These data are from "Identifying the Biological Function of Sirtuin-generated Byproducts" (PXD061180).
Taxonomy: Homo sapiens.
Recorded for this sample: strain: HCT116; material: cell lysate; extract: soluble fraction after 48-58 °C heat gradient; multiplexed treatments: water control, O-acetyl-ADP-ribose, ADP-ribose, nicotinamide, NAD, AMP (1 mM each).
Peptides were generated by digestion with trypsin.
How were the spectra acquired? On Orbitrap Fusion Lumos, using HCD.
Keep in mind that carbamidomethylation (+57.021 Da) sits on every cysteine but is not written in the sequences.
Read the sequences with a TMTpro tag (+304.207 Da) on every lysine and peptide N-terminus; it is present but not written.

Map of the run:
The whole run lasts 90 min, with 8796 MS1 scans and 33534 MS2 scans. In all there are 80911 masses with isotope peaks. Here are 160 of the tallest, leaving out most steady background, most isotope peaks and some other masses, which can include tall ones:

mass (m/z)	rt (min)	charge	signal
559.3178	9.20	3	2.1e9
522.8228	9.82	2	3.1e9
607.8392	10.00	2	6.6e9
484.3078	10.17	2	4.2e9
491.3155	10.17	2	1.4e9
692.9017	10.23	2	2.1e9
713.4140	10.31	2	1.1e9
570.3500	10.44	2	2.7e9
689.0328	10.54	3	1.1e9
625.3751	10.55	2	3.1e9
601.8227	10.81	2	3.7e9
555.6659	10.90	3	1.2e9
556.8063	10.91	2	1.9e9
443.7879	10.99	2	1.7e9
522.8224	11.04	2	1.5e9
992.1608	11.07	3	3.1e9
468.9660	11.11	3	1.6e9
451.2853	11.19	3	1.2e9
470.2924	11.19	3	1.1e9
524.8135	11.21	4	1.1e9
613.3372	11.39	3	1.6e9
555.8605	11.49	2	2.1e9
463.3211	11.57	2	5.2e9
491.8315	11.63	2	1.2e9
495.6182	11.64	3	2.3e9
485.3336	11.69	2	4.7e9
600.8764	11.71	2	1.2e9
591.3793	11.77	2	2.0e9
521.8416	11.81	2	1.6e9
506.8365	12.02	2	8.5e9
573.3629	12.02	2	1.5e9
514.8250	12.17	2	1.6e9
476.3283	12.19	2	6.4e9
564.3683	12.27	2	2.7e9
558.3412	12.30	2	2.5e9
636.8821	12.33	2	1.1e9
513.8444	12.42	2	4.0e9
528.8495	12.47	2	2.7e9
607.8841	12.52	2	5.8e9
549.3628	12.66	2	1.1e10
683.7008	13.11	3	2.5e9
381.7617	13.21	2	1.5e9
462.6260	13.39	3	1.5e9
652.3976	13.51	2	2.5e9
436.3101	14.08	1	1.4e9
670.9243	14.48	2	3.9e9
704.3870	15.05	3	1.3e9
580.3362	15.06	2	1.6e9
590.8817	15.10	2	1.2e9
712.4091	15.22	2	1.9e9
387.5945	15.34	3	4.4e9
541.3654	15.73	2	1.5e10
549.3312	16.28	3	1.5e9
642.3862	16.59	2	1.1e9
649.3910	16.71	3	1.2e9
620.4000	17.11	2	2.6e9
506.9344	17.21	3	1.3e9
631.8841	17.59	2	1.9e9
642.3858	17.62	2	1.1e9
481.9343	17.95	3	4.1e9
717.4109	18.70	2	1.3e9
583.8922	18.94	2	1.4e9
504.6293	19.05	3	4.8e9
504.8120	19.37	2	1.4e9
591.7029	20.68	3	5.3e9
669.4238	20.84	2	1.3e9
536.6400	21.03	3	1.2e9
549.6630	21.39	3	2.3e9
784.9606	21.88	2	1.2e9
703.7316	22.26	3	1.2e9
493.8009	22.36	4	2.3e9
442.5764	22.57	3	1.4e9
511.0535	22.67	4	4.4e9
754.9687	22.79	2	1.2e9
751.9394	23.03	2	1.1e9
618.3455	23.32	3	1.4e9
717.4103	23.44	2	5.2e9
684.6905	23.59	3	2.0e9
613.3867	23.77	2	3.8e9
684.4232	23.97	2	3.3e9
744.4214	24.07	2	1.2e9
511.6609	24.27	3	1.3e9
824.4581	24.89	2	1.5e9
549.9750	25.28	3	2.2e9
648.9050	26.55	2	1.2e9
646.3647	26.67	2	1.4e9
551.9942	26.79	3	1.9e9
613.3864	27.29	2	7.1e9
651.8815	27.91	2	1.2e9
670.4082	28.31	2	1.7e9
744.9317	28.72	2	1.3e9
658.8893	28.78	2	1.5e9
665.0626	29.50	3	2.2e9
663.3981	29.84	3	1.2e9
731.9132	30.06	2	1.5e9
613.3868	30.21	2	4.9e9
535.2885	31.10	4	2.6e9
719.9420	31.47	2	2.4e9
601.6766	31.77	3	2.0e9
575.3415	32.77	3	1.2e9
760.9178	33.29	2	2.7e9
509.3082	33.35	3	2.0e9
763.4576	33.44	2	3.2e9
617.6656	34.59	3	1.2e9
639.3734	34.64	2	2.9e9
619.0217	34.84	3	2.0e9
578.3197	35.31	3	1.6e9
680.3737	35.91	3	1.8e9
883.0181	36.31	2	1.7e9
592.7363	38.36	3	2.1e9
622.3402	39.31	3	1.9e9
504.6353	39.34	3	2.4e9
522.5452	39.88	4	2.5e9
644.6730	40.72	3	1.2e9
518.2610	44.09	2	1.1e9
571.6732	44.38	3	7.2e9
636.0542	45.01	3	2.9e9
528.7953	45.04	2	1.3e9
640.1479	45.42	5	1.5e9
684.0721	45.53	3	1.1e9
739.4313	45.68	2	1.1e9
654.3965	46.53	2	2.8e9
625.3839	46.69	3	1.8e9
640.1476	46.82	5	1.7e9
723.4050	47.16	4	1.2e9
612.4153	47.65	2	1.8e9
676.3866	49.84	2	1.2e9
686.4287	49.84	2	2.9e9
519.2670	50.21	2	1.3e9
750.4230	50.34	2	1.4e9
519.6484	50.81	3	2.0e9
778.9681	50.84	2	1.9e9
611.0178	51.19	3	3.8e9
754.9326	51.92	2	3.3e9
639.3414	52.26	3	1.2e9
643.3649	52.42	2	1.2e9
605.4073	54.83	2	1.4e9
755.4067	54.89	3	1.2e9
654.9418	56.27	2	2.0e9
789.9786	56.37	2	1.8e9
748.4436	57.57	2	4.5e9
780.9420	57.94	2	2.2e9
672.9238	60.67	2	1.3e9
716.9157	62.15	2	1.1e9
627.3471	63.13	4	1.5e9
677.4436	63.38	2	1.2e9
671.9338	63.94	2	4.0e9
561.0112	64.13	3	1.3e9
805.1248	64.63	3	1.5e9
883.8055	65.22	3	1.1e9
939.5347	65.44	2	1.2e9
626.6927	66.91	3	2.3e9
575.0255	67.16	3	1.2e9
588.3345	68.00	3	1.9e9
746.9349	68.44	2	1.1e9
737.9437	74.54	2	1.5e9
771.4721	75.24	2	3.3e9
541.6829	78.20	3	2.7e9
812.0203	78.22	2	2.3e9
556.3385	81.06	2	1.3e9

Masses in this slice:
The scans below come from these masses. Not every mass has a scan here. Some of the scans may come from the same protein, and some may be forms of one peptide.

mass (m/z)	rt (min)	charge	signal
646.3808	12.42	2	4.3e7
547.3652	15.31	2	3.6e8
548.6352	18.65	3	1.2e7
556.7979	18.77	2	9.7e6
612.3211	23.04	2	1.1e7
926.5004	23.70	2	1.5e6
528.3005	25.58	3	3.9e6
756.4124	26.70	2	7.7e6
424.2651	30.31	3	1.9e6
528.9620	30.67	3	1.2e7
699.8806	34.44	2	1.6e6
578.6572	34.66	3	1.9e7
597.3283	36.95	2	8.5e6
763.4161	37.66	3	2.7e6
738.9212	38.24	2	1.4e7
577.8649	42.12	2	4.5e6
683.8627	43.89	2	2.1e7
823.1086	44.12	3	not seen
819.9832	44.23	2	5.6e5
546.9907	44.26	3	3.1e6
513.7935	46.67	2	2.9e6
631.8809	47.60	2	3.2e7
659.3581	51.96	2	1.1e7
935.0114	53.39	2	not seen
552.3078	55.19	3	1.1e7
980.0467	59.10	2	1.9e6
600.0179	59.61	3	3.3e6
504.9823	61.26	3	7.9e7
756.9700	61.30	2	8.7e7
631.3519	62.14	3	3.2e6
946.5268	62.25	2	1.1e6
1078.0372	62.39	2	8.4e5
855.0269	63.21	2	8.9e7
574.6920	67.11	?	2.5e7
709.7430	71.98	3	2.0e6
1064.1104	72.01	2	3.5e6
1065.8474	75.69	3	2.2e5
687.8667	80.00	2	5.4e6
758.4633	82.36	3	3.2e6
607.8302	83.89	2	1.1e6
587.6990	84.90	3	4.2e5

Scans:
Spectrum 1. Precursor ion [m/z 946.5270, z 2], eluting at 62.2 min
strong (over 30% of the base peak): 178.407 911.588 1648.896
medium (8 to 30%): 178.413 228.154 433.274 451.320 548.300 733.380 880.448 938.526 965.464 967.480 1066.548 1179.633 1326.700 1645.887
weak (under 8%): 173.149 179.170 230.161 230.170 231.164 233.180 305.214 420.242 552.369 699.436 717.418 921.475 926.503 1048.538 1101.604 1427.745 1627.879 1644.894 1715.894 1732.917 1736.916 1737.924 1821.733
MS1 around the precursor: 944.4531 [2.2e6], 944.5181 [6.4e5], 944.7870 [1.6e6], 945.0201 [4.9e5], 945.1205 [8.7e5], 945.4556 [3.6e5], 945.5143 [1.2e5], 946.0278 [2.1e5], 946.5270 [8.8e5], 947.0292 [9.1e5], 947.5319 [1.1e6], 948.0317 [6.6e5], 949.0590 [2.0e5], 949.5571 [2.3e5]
Fragment assignments:
451.320: y1
420.242: b1
305.214: whole tag
First choice: DSLVSSLQFCK, 0.60
From: Cleavage and polyadenylation specificity factor subunit 2 (CPSF2, Q9P2I0), if the peptide is right

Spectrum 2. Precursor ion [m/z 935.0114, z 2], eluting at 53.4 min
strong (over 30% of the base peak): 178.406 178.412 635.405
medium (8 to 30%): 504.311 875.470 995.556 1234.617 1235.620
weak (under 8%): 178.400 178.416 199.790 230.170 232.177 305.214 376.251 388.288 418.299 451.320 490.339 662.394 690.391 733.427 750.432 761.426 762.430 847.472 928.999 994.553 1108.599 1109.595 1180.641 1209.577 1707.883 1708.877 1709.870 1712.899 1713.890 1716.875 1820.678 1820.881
Fragment assignments:
451.320: y1
635.405: y3
750.432: y4
994.553: y6
1108.599: y7
376.251: b1
504.311: b2
690.391: b3
761.426: b4
875.470: b5
1234.617: b8
662.394: a3
733.427: a4
847.472: a5
305.214: whole tag
1235.620: b8 13C
First choice: AQWANPFDPSK, 0.99
From: Thyroxine-binding globulin (SERPINA7, P05543)

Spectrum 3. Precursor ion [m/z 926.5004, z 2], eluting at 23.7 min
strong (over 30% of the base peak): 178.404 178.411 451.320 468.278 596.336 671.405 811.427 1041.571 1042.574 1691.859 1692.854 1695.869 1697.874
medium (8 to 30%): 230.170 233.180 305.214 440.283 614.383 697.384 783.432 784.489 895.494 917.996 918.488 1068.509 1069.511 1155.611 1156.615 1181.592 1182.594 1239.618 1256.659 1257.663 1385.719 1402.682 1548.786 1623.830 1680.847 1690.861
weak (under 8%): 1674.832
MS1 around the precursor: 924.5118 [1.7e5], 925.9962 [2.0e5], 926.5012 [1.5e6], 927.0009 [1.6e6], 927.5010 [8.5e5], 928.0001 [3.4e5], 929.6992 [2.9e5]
Fragment assignments:
451.320: y1
614.383: y2
671.405: y3
784.489: y4
1041.571: y6
1155.611: y7
1256.659: y8
468.278: b1
596.336: b2
697.384: b3
811.427: b4
1068.509: b6
1181.592: b7
440.283: a1
783.432: a4
305.214: whole tag
1069.511: b6 13C
1156.615: y7 13C
First choice: YQTNPCIGYK, 0.99
From: Integrin beta-5 (ITGB5, P18084)

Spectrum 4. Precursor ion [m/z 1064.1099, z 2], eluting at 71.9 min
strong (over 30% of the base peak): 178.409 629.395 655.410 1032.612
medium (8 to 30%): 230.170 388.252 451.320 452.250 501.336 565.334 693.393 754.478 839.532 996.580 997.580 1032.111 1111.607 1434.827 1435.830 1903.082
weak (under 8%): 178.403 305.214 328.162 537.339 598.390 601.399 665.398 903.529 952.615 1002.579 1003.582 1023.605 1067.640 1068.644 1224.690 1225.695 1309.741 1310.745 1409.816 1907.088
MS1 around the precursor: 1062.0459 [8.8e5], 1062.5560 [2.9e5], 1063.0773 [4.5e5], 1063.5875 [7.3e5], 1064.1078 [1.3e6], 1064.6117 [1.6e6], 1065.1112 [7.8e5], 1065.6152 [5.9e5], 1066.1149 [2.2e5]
Fragment assignments:
451.320: y1
598.390: y2
655.410: y3
754.478: y4
996.580: y6
1111.607: y7
1224.690: y8
1434.827: y10
452.250: b1
565.334: b2
693.393: b3
903.529: b5
501.336: b2-CH4SO
629.395: b3-CH4SO
839.532: b5-CH4SO
952.615: b6-CH4SO
1067.640: b7-CH4SO
1309.741: b9-CH4SO
537.339: a2
665.398: a3
1032.111: parent-CH4SO²⁺
305.214: whole tag
997.580: y6 13C
1068.644: b7-CH4SO 13C
1225.695: y8 13C
1310.745: b9-CH4SO 13C
1435.830: y10 13C
First choice: M[Oxidation]LQPLLDNQVGFK, 0.99
From: Proteasome subunit beta type-1 (PSMB1, P20618)

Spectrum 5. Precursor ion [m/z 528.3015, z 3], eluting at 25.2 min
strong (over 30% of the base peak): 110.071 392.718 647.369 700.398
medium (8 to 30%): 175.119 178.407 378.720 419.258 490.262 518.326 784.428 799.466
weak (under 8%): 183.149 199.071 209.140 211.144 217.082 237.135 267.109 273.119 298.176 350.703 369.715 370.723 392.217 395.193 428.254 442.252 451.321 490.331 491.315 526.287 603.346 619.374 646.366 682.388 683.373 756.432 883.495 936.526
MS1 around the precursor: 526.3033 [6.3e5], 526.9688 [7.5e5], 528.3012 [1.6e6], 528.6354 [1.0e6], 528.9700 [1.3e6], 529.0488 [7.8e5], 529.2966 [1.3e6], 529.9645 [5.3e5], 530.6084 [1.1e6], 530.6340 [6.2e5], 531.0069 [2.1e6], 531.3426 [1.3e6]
Fragment assignments:
175.119: y1
490.262: y4
603.346: y5
700.398: y6
350.703: y6²⁺
799.466: y7
936.526: y8
419.258: b1
518.326: b2
647.369: b3
784.428: b4
392.718: b4²⁺
883.495: b5
442.252: b5²⁺
273.119: y2-NH3
682.388: y6-H2O
683.373: y6-NH3
490.331: a2
619.374: a3
756.432: a4
183.149: int(PL-CO)
209.140: int(HV-CO)
211.144: int(PL)
237.135: int(HV)
267.109: int(EH)
298.176: int(PLS)
526.287: int(PLSLD)
110.071: imm(H)
First choice: NVEHVPLSLDR, 0.99
From: Proteasome subunit beta type-1 (PSMB1, P20618)

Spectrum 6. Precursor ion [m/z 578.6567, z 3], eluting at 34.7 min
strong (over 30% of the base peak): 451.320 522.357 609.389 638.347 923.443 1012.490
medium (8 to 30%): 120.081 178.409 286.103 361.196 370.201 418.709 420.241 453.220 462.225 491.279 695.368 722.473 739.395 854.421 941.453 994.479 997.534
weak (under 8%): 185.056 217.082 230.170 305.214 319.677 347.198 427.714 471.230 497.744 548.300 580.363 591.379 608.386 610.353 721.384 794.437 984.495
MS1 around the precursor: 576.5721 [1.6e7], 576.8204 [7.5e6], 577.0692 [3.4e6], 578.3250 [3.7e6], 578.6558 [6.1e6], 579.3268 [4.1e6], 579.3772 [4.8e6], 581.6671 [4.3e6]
Fragment assignments:
451.320: y1
522.357: y2
609.389: y3
722.473: y4
420.241: b1
491.279: b2
638.347: b3
739.395: b4
854.421: b5
941.453: b6
1012.490: b7
591.379: y3-H2O
721.384: b4-H2O
923.443: b6-H2O
994.479: b7-H2O
610.353: a3
984.495: a7
217.082: int(TD)
120.081: imm(F)
305.214: whole tag
First choice: DAFTDSAISAK, 0.99
From: Ataxin-2 (ATXN2, Q99700)

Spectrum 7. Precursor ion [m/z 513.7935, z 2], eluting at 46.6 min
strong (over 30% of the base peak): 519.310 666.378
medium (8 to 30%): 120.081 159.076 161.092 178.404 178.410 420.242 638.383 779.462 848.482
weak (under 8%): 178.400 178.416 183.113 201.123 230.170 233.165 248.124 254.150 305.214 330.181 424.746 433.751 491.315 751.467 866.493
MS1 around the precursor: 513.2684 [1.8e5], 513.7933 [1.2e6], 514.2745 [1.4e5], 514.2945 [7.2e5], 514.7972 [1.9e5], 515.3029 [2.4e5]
Fragment assignments:
161.092: y2
248.124: y3
420.242: b1
519.310: b2
666.378: b3
779.462: b4
866.493: b5
848.482: b5-H2O
491.315: a2
638.383: a3
751.467: a4
159.076: int(SA)
183.113: int(IS-H2O)
201.123: int(IS)
120.081: imm(F)
305.214: whole tag
First choice: DVFISAA, 0.95
From: Proteasome subunit beta type-1 (PSMB1, P20618)

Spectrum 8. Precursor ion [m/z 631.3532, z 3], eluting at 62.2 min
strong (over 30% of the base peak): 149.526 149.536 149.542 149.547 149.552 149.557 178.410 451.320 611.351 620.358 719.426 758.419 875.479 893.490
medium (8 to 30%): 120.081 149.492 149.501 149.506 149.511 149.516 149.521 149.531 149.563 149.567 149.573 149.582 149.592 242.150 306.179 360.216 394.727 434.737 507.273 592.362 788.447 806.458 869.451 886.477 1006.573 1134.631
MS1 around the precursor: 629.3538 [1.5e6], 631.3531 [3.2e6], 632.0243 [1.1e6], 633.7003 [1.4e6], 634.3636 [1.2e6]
Fragment assignments:
451.320: y1
611.351: y2
306.179: y2²⁺
758.419: y3
886.477: y4
507.273: b2
620.358: b3
719.426: b4
806.458: b5
893.490: b6
1006.573: b7
1134.631: b8
869.451: y4-NH3
788.447: b5-H2O
875.479: b6-H2O
592.362: a3
242.150: int(LQ)
120.081: imm(F)
First choice: DSLVSSLQFCK, 0.99
From: Cleavage and polyadenylation specificity factor subunit 2 (CPSF2, Q9P2I0)

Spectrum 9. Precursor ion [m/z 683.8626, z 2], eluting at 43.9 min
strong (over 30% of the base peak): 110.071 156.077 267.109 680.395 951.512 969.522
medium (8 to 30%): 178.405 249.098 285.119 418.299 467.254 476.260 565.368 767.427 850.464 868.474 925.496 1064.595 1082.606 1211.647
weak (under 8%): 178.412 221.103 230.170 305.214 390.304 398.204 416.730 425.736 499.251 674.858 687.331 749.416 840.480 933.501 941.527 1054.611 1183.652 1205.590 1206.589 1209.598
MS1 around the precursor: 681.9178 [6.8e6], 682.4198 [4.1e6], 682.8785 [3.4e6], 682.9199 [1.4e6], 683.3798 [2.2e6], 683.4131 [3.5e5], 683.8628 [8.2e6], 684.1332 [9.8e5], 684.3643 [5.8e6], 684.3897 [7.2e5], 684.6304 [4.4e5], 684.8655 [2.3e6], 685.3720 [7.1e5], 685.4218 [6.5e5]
Fragment assignments:
156.077: y1
285.119: y2
398.204: y3
499.251: y4
687.331: y6
418.299: b1
565.368: b2
680.395: b3
767.427: b4
868.474: b5
969.522: b6
1082.606: b7
1211.647: b8
267.109: y2-H2O
749.416: b4-H2O
850.464: b5-H2O
951.512: b6-H2O
1064.595: b7-H2O
390.304: a1
840.480: a5
941.527: a6
1054.611: a7
1183.652: a8
674.858: parent-H2O²⁺
110.071: imm(H)
305.214: whole tag
First choice: LFDSTTLEH, 0.99
From: Eukaryotic translation initiation factor 3 subunit I (EIF3I, Q13347)

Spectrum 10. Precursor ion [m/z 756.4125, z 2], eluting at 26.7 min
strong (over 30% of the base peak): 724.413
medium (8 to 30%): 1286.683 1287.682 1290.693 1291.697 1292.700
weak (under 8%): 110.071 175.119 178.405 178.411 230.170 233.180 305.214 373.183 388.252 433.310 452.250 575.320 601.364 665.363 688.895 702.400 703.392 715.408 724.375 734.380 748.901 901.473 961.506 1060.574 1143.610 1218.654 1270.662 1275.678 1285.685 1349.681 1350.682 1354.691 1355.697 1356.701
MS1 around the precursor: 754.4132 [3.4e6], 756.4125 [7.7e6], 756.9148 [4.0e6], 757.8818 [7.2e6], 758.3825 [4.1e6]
Fragment assignments:
175.119: y1
734.380: y8
961.506: y10
1060.574: y11
452.250: b1
665.363: b3
373.183: y4-NH3
601.364: b3-CH4SO
724.413: parent-CH4SO²⁺
305.214: whole tag
First choice: M[Oxidation]VNIGSLSTGGR, 0.85
From: Eukaryotic translation initiation factor 2 subunit 3B (EIF2S3B, Q2VIR3) (or a close relative)

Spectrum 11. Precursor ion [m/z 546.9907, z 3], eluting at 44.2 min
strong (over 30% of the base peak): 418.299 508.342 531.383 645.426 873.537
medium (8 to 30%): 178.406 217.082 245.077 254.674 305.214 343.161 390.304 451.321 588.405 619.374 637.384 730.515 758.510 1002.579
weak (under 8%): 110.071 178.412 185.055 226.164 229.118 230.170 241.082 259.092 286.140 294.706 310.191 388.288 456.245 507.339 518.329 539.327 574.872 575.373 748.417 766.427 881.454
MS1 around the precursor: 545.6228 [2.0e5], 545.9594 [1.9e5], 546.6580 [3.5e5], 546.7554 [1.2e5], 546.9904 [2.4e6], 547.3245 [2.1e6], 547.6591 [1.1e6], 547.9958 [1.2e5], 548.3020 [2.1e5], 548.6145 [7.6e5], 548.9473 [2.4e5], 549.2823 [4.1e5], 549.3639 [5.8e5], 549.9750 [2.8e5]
Fragment assignments:
451.321: y1
226.164: y1²⁺
508.342: y2
254.674: y2²⁺
637.384: y3
766.427: y4
881.454: y5
418.299: b1
531.383: b2
588.405: b3
645.426: b4
758.510: b5
873.537: b6
1002.579: b7
619.374: y3-H2O
310.191: y3-H2O²⁺
748.417: y4-H2O
390.304: a1
730.515: a5
217.082: int(DE-CO)
229.118: int(LD)
241.082: int(EE-H2O)
245.077: int(DE)
259.092: int(EE)
286.140: int(GLD)
343.161: int(GGLD)
305.214: whole tag
First choice: IIGGLDEEGK, 0.99
From: Proteasome subunit beta type-1 (PSMB1, P20618)

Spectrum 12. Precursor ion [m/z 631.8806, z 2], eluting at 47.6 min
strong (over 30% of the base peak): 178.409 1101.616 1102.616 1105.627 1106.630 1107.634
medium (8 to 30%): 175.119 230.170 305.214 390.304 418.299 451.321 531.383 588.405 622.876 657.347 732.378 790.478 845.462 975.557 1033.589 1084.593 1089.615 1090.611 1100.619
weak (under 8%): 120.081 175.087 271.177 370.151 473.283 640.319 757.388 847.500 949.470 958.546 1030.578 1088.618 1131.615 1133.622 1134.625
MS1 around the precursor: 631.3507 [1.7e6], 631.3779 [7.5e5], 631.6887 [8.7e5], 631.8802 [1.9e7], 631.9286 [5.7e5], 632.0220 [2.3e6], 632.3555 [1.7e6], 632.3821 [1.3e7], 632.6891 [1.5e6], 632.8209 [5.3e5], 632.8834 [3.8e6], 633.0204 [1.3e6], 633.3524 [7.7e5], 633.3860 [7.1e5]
Fragment assignments:
175.119: y1
473.283: y4
732.378: y6
845.462: y7
418.299: b1
531.383: b2
588.405: b3
790.478: b4
847.500: b5
975.557: b6
271.177: y2-NH3
390.304: a1
622.876: parent-H2O²⁺
305.214: whole tag
First choice: LIGW[Oxidation]GQIR, 0.90
From: Eukaryotic translation initiation factor 2 subunit 3B (EIF2S3B, Q2VIR3) (or a close relative)

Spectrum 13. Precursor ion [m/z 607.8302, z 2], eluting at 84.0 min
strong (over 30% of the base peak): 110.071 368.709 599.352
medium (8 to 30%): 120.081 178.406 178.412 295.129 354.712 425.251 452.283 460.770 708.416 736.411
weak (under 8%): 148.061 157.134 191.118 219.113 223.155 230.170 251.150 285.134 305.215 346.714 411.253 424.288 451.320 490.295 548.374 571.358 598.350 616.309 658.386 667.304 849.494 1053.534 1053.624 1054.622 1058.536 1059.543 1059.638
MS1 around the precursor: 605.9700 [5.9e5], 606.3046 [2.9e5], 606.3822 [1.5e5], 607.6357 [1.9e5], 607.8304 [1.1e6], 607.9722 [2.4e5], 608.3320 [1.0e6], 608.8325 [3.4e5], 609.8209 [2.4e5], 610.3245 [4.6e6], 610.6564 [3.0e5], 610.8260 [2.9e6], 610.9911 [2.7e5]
Fragment assignments:
148.061: y1
295.129: y2
616.309: y5
452.283: b1
599.352: b2
736.411: b3
849.494: b4
425.251: b4²⁺
460.770: b5²⁺
424.288: a1
571.358: a2
708.416: a3
191.118: int(AF-CO)
219.113: int(AF)
223.155: int(HL-CO)
251.150: int(HL)
285.134: int(FH)
110.071: imm(H)
120.081: imm(F)
305.215: whole tag
First choice: FFHLAFE, 0.98
From: Eukaryotic translation initiation factor 3 subunit I (EIF3I, Q13347)

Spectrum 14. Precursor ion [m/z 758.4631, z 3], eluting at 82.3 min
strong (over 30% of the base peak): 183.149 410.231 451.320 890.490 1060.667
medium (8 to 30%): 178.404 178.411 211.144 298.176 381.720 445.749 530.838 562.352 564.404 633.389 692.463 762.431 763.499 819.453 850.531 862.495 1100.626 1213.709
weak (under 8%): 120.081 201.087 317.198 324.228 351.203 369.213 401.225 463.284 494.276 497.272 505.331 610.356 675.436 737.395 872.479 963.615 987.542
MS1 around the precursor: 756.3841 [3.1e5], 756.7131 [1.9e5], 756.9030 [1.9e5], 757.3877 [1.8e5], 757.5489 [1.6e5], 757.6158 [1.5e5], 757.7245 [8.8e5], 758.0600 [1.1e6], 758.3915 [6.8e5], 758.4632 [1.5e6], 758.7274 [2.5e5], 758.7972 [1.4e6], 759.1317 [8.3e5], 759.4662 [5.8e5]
Fragment assignments:
451.320: y1
564.404: y2
692.463: y3
763.499: y4
850.531: y5
963.615: y6
1060.667: y7
530.838: y7²⁺
463.284: b2
562.352: b3
633.389: b4
762.431: b5
819.453: b6
890.490: b7
987.542: b8
1100.626: b9
1213.709: b10
675.436: y3-NH3
872.479: b7-H2O
862.495: a7
183.149: int(PI-CO)
201.087: int(AE)
211.144: int(PI)
298.176: int(PIS)
324.228: int(PII)
369.213: int(PISA)
497.272: int(PISAQ)
610.356: int(PISAQL)
First choice: GTVAEGAPIIPISAQLK, 0.99
From: Eukaryotic translation initiation factor 2 subunit 3B (EIF2S3B, Q2VIR3) (or a close relative)

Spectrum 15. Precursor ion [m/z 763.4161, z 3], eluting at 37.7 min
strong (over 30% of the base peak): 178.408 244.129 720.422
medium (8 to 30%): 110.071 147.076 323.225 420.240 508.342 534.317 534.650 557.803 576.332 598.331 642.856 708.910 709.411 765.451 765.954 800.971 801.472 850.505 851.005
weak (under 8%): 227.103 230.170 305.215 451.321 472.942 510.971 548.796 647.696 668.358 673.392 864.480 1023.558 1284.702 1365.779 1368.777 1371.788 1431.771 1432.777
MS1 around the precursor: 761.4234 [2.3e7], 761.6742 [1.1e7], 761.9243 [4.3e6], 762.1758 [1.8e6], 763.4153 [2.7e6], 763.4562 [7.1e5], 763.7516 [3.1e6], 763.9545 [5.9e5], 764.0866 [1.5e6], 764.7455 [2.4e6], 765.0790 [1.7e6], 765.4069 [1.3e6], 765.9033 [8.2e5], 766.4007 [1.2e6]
Fragment assignments:
451.321: y1
508.342: y2
720.422: y4
557.803: b8²⁺
1284.702: b10
642.856: b10²⁺
1431.771: b11
420.240: y5-H2O²⁺
548.796: b8-H2O²⁺
598.331: b9-H2O²⁺
110.071: imm(H)
305.215: whole tag
1432.777: b11 13C
First choice: GHFGPINSVAFHPDGK, 0.90
From: Eukaryotic translation initiation factor 3 subunit I (EIF3I, Q13347)

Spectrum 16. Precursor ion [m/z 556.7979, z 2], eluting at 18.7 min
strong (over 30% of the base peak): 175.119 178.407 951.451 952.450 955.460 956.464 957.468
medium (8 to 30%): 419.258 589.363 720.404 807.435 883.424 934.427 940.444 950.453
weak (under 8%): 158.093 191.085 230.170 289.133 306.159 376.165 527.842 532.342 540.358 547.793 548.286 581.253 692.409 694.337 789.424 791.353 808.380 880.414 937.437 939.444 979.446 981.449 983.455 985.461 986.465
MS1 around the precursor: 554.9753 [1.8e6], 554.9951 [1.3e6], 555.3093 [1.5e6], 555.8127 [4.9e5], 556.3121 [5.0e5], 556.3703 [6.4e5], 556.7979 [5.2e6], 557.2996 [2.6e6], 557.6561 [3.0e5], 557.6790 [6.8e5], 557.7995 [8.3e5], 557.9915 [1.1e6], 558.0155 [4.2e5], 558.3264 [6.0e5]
Fragment assignments:
175.119: y1
306.159: y2
581.253: y5
694.337: y6
419.258: b1
532.342: b2
589.363: b3
720.404: b4
807.435: b5
158.093: y1-NH3
289.133: y2-NH3
376.165: y3-NH3
789.424: b5-H2O
692.409: a4
547.793: parent-H2O²⁺
548.286: parent-NH3²⁺
First choice: NLGMSMR, 0.99
From: Zinc finger matrin-type protein 2 (ZMAT2, Q96NC0)

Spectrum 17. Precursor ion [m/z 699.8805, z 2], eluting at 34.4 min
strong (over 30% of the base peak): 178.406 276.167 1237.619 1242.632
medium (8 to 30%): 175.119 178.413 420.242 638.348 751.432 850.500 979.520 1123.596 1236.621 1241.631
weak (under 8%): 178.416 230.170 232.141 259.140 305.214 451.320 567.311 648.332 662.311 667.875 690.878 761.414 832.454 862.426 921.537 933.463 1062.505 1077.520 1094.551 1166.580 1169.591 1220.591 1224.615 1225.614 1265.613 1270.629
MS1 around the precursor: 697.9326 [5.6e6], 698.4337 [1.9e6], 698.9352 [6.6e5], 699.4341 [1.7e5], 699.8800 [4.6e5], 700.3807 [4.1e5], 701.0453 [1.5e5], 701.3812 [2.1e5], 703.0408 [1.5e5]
Fragment assignments:
175.119: y1
276.167: y2
648.332: y6
761.414: y7
832.454: y8
979.520: y9
420.242: b1
567.311: b2
638.348: b3
751.432: b4
850.500: b5
921.537: b6
1123.596: b8
259.140: y2-NH3
690.878: parent-H2O²⁺
305.214: whole tag
First choice: DFAIVASDTR, 0.99
From: Proteasome subunit beta type-1 (PSMB1, P20618)

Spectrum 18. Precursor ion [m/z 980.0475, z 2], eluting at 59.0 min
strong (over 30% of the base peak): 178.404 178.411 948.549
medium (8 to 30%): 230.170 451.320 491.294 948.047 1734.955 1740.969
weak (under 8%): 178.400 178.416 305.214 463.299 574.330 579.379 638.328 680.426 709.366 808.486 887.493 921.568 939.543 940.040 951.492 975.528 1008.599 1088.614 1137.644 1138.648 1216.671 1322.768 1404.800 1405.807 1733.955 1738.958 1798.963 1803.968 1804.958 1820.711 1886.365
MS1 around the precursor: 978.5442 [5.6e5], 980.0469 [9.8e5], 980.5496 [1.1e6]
Fragment assignments:
451.320: y1
579.379: y2
680.426: y3
808.486: y4
921.568: y5
1008.599: y6
1137.644: y7
491.294: b1
638.328: b2
709.366: b3
951.492: b5
1404.800: y10-CH4SO
574.330: b2-CH4SO
887.493: b5-CH4SO
463.299: a1
948.047: parent-CH4SO²⁺
305.214: whole tag
1405.807: y10-CH4SO 13C
First choice: WM[Oxidation]ALESLQTQK, 0.99
From: Hepatocyte growth factor receptor (MET, P08581)

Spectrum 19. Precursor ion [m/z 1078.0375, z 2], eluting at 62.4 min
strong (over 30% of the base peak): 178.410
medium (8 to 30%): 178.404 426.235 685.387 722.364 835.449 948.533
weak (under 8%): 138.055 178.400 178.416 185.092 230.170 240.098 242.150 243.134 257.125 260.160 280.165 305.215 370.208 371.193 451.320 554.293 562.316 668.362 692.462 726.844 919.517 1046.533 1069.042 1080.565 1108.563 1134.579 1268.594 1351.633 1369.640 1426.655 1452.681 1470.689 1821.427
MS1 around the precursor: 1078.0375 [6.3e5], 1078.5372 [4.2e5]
Fragment assignments:
260.160: y2
685.387: y6
722.364: b4
835.449: b5
948.533: b6
1108.563: b7
1268.594: b8
1369.640: b9
1470.689: b10
242.150: y2-H2O
243.134: y2-NH3
370.208: y3-H2O
371.193: y3-NH3
668.362: y6-NH3
1351.633: b9-H2O
1452.681: b10-H2O
1080.565: a7
1069.042: parent-H2O²⁺
426.235: int(PSLQ)
554.293: int(PSLQQ)
305.215: whole tag
First choice: SNSEIICCTTPSLQQL, 0.99
From: Hepatocyte growth factor receptor (MET, P08581)

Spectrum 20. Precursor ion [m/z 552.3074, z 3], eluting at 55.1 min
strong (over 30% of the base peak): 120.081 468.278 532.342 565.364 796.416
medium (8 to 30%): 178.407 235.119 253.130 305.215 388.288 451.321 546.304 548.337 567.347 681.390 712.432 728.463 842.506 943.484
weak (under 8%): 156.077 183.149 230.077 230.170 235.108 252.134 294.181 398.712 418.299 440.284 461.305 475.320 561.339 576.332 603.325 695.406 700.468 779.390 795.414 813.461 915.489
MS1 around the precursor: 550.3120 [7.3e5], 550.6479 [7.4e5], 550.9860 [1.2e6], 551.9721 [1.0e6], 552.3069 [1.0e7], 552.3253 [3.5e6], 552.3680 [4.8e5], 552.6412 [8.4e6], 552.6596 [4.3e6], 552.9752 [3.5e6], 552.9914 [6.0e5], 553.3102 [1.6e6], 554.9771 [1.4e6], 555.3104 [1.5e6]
Fragment assignments:
451.321: y1
565.364: y2
712.432: y3
468.278: b1
567.347: b2
681.390: b3
796.416: b4
943.484: b5
548.337: y2-NH3
695.406: y3-NH3
779.390: b4-NH3
440.284: a1
915.489: a5
546.304: parent-H2O³⁺
230.077: int(ND)
120.081: imm(F)
305.215: whole tag
First choice: YVNDFFNK, 0.99
From: Hepatocyte growth factor receptor (MET, P08581)

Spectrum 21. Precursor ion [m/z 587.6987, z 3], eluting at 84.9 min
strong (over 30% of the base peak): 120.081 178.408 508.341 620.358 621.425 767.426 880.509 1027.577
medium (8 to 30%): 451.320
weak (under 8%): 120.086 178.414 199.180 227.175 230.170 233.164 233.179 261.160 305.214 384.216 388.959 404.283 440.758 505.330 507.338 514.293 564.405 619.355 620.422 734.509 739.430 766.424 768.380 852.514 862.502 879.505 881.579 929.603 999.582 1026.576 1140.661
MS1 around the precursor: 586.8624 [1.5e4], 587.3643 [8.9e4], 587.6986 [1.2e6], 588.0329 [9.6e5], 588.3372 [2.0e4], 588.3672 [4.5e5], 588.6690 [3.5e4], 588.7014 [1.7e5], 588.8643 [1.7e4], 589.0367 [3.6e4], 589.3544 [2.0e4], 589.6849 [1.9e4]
Fragment assignments:
451.320: y1
508.341: y2
621.425: y3
734.509: y4
881.579: y5
404.283: b1
505.330: b2
620.358: b3
767.426: b4
880.509: b5
1027.577: b6
1140.661: b7
862.502: b5-H2O
739.430: a4
852.514: a5
999.582: a6
199.180: int(LL-CO)
227.175: int(LL)
233.164: int(FL-CO)
261.160: int(FL)
120.081: imm(F)
305.214: whole tag
First choice: VTDFLFLLGK, 0.99
From: Choline transporter-like protein 2 (SLC44A2, Q8IWA5)

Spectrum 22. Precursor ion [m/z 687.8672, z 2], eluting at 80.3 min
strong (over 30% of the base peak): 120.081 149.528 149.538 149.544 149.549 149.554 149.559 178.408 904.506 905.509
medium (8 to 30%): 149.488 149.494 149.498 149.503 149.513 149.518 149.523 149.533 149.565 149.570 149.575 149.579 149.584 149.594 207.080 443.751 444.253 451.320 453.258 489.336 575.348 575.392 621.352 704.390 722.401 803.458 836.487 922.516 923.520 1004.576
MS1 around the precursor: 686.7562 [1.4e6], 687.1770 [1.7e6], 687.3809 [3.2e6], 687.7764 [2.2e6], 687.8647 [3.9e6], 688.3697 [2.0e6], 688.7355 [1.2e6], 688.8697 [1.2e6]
Fragment assignments:
207.080: y2
621.352: b4
722.401: b5
922.516: b7
704.390: b5-H2O
904.506: b7-H2O
120.081: imm(F)
First choice: TGTGTLSVFGM, 0.80
From: Thymidylate synthase (TYMS, P04818), if the peptide is right

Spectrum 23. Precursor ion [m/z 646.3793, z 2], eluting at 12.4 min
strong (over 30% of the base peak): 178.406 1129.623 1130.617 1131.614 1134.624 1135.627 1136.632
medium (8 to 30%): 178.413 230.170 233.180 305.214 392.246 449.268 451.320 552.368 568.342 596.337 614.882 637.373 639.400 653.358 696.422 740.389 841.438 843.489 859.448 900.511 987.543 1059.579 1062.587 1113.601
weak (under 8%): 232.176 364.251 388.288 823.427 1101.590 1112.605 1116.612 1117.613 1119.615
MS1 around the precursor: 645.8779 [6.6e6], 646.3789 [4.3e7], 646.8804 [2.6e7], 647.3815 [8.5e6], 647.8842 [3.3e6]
Fragment assignments:
451.320: y1
552.368: y2
639.400: y3
696.422: y4
843.489: y5
900.511: y6
392.246: b1
449.268: b2
596.337: b3
653.358: b4
740.389: b5
841.438: b6
823.427: b6-H2O
364.251: a1
568.342: a3
637.373: parent-H2O²⁺
305.214: whole tag
First choice: SGFGSTK, 0.99
From: Zinc finger matrin-type protein 2 (ZMAT2, Q96NC0) (or a close relative)

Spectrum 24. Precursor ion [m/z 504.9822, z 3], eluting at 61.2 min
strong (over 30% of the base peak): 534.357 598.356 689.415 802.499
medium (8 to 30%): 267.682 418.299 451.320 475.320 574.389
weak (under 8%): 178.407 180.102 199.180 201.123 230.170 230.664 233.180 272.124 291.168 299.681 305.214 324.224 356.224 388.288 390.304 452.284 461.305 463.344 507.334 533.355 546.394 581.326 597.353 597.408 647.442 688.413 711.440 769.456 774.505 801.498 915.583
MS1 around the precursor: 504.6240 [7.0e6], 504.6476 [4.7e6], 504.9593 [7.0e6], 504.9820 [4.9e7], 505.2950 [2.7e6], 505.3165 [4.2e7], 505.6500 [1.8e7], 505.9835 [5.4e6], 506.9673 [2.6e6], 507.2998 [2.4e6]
Fragment assignments:
451.320: y1
598.356: y2
299.681: y2²⁺
711.440: y3
356.224: y3²⁺
418.299: b1
475.320: b2
574.389: b3
689.415: b4
802.499: b5
915.583: b6
534.357: y2-CH4SO
581.326: y2-NH3
267.682: y2-CH4SO²⁺
291.168: y2-NH3²⁺
647.442: y3-CH4SO
324.224: y3-CH4SO²⁺
390.304: a1
546.394: a3
774.505: a5
272.124: int(GVD)
305.214: whole tag
First choice: IGVDLIM[Oxidation]K, 0.99
From: Eukaryotic translation initiation factor 3 subunit F (EIF3F, O00303)

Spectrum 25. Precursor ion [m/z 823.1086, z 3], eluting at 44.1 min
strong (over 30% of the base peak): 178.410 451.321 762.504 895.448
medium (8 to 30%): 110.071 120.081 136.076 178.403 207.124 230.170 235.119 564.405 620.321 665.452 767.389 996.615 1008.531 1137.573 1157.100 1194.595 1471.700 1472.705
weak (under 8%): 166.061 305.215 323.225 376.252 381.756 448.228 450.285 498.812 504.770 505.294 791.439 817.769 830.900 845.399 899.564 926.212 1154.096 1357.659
Fragment assignments:
451.321: y1
564.405: y2
665.452: y3
762.504: y4
381.756: y4²⁺
899.564: y5
450.285: y5²⁺
996.615: y6
498.812: y6²⁺
376.252: b1
505.294: b2
620.321: b3
767.389: b4
895.448: b5
1008.531: b6
1137.573: b7
1194.595: b8
1357.659: b9
1471.700: b10
207.124: int(PH-CO)
235.119: int(PH)
110.071: imm(H)
120.081: imm(F)
136.076: imm(Y)
305.215: whole tag
1472.705: b10 13C
First choice: AEDFQIEGYNPHPTIK, 0.99
From: Thymidylate synthase (TYMS, P04818)

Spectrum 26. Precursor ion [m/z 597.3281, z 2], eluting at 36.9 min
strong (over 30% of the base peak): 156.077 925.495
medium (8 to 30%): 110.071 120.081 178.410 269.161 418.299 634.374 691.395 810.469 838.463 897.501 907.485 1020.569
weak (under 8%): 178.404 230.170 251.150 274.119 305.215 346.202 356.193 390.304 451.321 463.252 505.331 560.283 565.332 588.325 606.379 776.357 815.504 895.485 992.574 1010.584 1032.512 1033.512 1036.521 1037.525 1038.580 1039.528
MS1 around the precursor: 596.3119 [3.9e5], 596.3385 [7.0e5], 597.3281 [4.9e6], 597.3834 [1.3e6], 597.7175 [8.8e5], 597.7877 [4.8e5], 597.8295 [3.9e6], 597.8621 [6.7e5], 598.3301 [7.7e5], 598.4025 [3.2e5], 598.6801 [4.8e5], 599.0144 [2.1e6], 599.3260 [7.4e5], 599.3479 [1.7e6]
Fragment assignments:
156.077: y1
269.161: y2
356.193: y3
560.283: y5
776.357: y7
418.299: b1
505.331: b2
634.374: b3
691.395: b4
838.463: b5
925.495: b6
1038.580: b7
251.150: y2-H2O
907.485: b6-H2O
1020.569: b7-H2O
390.304: a1
606.379: a3
810.469: a5
897.501: a6
1010.584: a7
588.325: parent-H2O²⁺
110.071: imm(H)
120.081: imm(F)
305.215: whole tag
First choice: LSEGFSIH, 0.99
From: Proteasome subunit beta type-1 (PSMB1, P20618)

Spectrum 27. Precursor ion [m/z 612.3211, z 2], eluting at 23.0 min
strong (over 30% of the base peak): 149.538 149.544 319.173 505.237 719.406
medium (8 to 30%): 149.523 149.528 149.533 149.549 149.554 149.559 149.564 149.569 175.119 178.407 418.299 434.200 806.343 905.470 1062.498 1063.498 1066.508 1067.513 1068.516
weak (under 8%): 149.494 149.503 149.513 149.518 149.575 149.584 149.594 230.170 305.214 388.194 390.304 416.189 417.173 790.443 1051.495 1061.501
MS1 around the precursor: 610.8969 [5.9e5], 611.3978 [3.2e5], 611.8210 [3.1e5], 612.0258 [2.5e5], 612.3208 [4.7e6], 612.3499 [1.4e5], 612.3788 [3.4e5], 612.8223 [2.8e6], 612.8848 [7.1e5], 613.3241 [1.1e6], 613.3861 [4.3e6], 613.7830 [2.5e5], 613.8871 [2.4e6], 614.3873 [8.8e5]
Fragment assignments:
175.119: y1
319.173: y3
434.200: y4
505.237: y5
806.343: y7
418.299: b1
719.406: b3
790.443: b4
905.470: b5
416.189: y4-H2O
417.173: y4-NH3
390.304: a1
305.214: whole tag
First choice: IWDAN[Deamidated]GSR, 0.99
From: Thymidylate synthase (TYMS, P04818)

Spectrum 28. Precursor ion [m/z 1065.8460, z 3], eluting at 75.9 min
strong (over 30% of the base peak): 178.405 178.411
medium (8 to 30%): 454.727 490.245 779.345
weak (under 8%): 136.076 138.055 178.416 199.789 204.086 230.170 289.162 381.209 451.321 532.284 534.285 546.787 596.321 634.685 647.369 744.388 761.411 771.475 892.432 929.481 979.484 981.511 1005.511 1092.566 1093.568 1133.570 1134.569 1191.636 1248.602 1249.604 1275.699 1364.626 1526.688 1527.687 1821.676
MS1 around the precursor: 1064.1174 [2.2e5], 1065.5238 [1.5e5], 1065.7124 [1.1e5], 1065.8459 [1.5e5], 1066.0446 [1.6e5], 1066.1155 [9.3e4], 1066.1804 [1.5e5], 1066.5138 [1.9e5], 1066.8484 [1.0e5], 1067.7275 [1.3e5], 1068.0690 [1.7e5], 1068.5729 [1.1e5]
Fragment assignments:
289.162: y2
532.284: y5
779.345: y7
892.432: y8
1005.511: y9
1133.570: y10
1248.602: y11
1526.688: y13
534.285: b2
647.369: b3
761.411: b4
979.484: b6
1092.566: b7
1191.636: b8
744.388: b4-NH3
136.076: imm(Y)
1093.568: b7 13C
1134.569: y10 13C
1249.604: y11 13C
1527.687: y13 13C
First choice: DNINM[Oxidation]ALVVDTYYDDQLISCGSVNR, 0.99
From: Hepatocyte growth factor receptor (MET, P08581)

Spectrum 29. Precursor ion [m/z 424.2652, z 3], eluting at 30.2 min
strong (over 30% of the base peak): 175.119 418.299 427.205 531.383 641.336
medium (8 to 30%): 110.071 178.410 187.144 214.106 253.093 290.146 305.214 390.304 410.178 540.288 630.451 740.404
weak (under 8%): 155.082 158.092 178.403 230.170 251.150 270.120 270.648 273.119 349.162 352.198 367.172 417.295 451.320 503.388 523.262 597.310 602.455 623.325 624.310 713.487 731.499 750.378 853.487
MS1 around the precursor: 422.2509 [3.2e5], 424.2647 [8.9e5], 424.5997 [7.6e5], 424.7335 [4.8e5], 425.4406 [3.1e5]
Fragment assignments:
175.119: y1
290.146: y2
427.205: y3
214.106: y3²⁺
540.288: y4
270.648: y4²⁺
641.336: y5
740.404: y6
853.487: y7
418.299: b1
531.383: b2
630.451: b3
731.499: b4
158.092: y1-NH3
273.119: y2-NH3
410.178: y3-NH3
523.262: y4-NH3
623.325: y5-H2O
624.310: y5-NH3
713.487: b4-H2O
390.304: a1
503.388: a2
602.455: a3
251.150: int(IH)
253.093: int(HD)
352.198: int(TIH)
110.071: imm(H)
305.214: whole tag
First choice: LLVTIHDR, 0.99
From: Integrin beta-5 (ITGB5, P18084)

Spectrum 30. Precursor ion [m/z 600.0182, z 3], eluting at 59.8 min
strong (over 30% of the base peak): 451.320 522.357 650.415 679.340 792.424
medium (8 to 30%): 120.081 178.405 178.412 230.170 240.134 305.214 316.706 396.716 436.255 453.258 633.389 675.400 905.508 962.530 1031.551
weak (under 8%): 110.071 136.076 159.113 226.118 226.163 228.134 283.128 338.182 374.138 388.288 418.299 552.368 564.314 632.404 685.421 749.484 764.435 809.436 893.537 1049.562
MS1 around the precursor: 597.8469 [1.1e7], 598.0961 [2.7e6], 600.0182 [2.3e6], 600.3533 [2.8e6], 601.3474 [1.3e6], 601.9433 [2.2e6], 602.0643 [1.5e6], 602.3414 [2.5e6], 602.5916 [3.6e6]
Fragment assignments:
451.320: y1
226.163: y1²⁺
522.357: y2
650.415: y3
749.484: y4
893.537: y6
436.255: b1
564.314: b3
679.340: b4
792.424: b5
905.508: b6
962.530: b7
1049.562: b8
632.404: y3-H2O
633.389: y3-NH3
1031.551: b8-H2O
228.134: int(VQ)
305.214: whole tag
First choice: MGADLLGSVQAK, 0.99
From: CLIP-associating protein 1 (CLASP1, Q7Z460) (or a close relative)

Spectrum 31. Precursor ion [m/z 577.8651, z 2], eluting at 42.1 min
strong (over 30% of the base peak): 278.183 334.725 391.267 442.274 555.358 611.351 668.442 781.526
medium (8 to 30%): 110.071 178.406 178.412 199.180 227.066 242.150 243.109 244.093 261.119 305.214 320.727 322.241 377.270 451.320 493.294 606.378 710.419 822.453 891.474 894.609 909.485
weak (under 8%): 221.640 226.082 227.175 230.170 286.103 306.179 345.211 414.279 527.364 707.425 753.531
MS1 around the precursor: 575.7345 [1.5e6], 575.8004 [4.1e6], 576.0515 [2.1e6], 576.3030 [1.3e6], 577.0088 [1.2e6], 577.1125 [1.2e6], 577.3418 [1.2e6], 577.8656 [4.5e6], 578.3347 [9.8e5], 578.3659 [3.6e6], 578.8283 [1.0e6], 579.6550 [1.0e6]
Fragment assignments:
261.119: y2
442.274: b1
555.358: b2
668.442: b3
781.526: b4
391.267: b4²⁺
894.609: b5
243.109: y2-H2O
244.093: y2-NH3
414.279: a1
527.364: a2
753.531: a4
199.180: int(IL-CO)
227.175: int(IL)
242.150: int(LQ)
110.071: imm(H)
305.214: whole tag
First choice: HILILQN, 0.95
From: Eukaryotic translation initiation factor 2 subunit 3B (EIF2S3B, Q2VIR3) (or a close relative)

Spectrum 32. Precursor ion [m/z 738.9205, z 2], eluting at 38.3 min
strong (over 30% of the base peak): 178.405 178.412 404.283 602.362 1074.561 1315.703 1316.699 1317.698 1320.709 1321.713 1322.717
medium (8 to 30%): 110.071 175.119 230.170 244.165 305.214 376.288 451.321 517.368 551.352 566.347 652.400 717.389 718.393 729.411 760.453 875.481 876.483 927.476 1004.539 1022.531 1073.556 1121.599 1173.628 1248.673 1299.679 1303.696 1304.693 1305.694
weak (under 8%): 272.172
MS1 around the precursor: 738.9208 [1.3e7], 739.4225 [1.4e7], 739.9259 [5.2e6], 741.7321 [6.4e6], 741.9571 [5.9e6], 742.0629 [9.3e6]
Fragment assignments:
175.119: y1
602.362: y5
717.389: y6
1073.556: y10
404.283: b1
760.453: b5
875.481: b6
376.288: a1
305.214: whole tag
First choice: VGGLEDQLSVR, 0.90
From: Cytokine receptor-like factor 1 (CRLF1, O75462)

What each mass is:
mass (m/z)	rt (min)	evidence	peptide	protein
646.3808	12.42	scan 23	SGFGSTK	ZMAT2 (or a close relative)
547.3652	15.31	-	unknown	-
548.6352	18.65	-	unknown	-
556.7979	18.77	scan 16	NLGMSMR	ZMAT2
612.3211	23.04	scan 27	IWDAN[Deamidated]GSR	TYMS
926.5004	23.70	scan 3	YQTNPCIGYK	ITGB5
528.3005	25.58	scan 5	NVEHVPLSLDR	PSMB1
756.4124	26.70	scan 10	M[Oxidation]VNIGSLSTGGR	EIF2S3B (or a close relative)
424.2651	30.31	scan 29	LLVTIHDR	ITGB5
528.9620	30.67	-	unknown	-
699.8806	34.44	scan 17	DFAIVASDTR	PSMB1
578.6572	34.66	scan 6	DAFTDSAISAK	ATXN2
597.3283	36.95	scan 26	LSEGFSIH	PSMB1
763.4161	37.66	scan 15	GHFGPINSVAFHPDGK	EIF3I
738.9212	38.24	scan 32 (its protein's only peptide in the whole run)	VGGLEDQLSVR	CRLF1 (rests on one peptide)
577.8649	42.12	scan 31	HILILQN	EIF2S3B (or a close relative)
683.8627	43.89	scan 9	LFDSTTLEH	EIF3I
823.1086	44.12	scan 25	AEDFQIEGYNPHPTIK	TYMS
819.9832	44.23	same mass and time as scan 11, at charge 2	IIGGLDEEGK	PSMB1
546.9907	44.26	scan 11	IIGGLDEEGK	PSMB1
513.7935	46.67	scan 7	DVFISAA	PSMB1
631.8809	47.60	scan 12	LIGW[Oxidation]GQIR	EIF2S3B (or a close relative)
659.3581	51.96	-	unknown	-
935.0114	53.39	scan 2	AQWANPFDPSK	SERPINA7
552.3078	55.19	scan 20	YVNDFFNK	MET
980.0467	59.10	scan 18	WM[Oxidation]ALESLQTQK	MET
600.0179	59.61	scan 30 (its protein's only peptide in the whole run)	MGADLLGSVQAK	CLASP1 (or a close relative) (rests on one peptide)
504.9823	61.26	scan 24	IGVDLIM[Oxidation]K	EIF3F
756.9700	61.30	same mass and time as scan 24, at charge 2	IGVDLIM[Oxidation]K	EIF3F
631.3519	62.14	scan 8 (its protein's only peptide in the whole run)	DSLVSSLQFCK	CPSF2 (rests on one peptide)
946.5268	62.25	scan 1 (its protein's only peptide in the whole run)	DSLVSSLQFCK (uncertain)	CPSF2, if the peptide is right (rests on one peptide)
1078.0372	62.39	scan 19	SNSEIICCTTPSLQQL	MET
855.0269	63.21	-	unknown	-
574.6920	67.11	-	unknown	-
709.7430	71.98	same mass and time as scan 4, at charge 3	M[Oxidation]LQPLLDNQVGFK	PSMB1
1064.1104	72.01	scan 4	M[Oxidation]LQPLLDNQVGFK	PSMB1
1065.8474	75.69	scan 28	DNINM[Oxidation]ALVVDTYYDDQLISCGSVNR	MET
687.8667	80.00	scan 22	TGTGTLSVFGM (uncertain)	TYMS, if the peptide is right
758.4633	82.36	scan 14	GTVAEGAPIIPISAQLK	EIF2S3B (or a close relative)
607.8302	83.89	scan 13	FFHLAFE	EIF3I
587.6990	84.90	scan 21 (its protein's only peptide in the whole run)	VTDFLFLLGK	SLC44A2 (rests on one peptide)

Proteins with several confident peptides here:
- Scans 3 and 29: 2 peptides of Integrin beta-5 (ITGB5, P18084). These scans cover residues 197-206 and 744-751 of its 799 residues.
- Scans 4, 5, 7, 11, 17 and 26: 6 peptides of Proteasome subunit beta type-1 (PSMB1, P20618). These scans cover residues 47-64, 137-146, 172-184, 188-198 and 205-211 of its 241 residues.
- Scans 9, 13 and 15: 3 peptides of Eukaryotic translation initiation factor 3 subunit I (EIF3I, Q13347). These scans cover residues 214-222, 269-275 and 283-298 of its 325 residues.
- Scans 10, 12, 14 and 31: 4 peptides of Eukaryotic translation initiation factor 2 subunit 3B (EIF2S3B, Q2VIR3). These scans cover residues 184-190, 213-229, 405-416 and 453-460 of its 472 residues. Each could also come from a close relative.
- Scans 16 and 23: 2 peptides of Zinc finger matrin-type protein 2 (ZMAT2, Q96NC0). These scans cover residues 107-113 and 190-196 of its 199 residues. 1 of the peptides could also come from a close relative.
- Scans 18, 19, 20 and 28: 4 peptides of Hepatocyte growth factor receptor (MET, P08581). These scans cover residues 114-138, 369-376, 794-809 and 1249-1259 of its 1390 residues.
- Scans 25 and 27: 2 peptides of Thymidylate synthase (TYMS, P04818). These scans cover residues 108-115 and 293-308 of its 313 residues. Scan 22 may belong here too.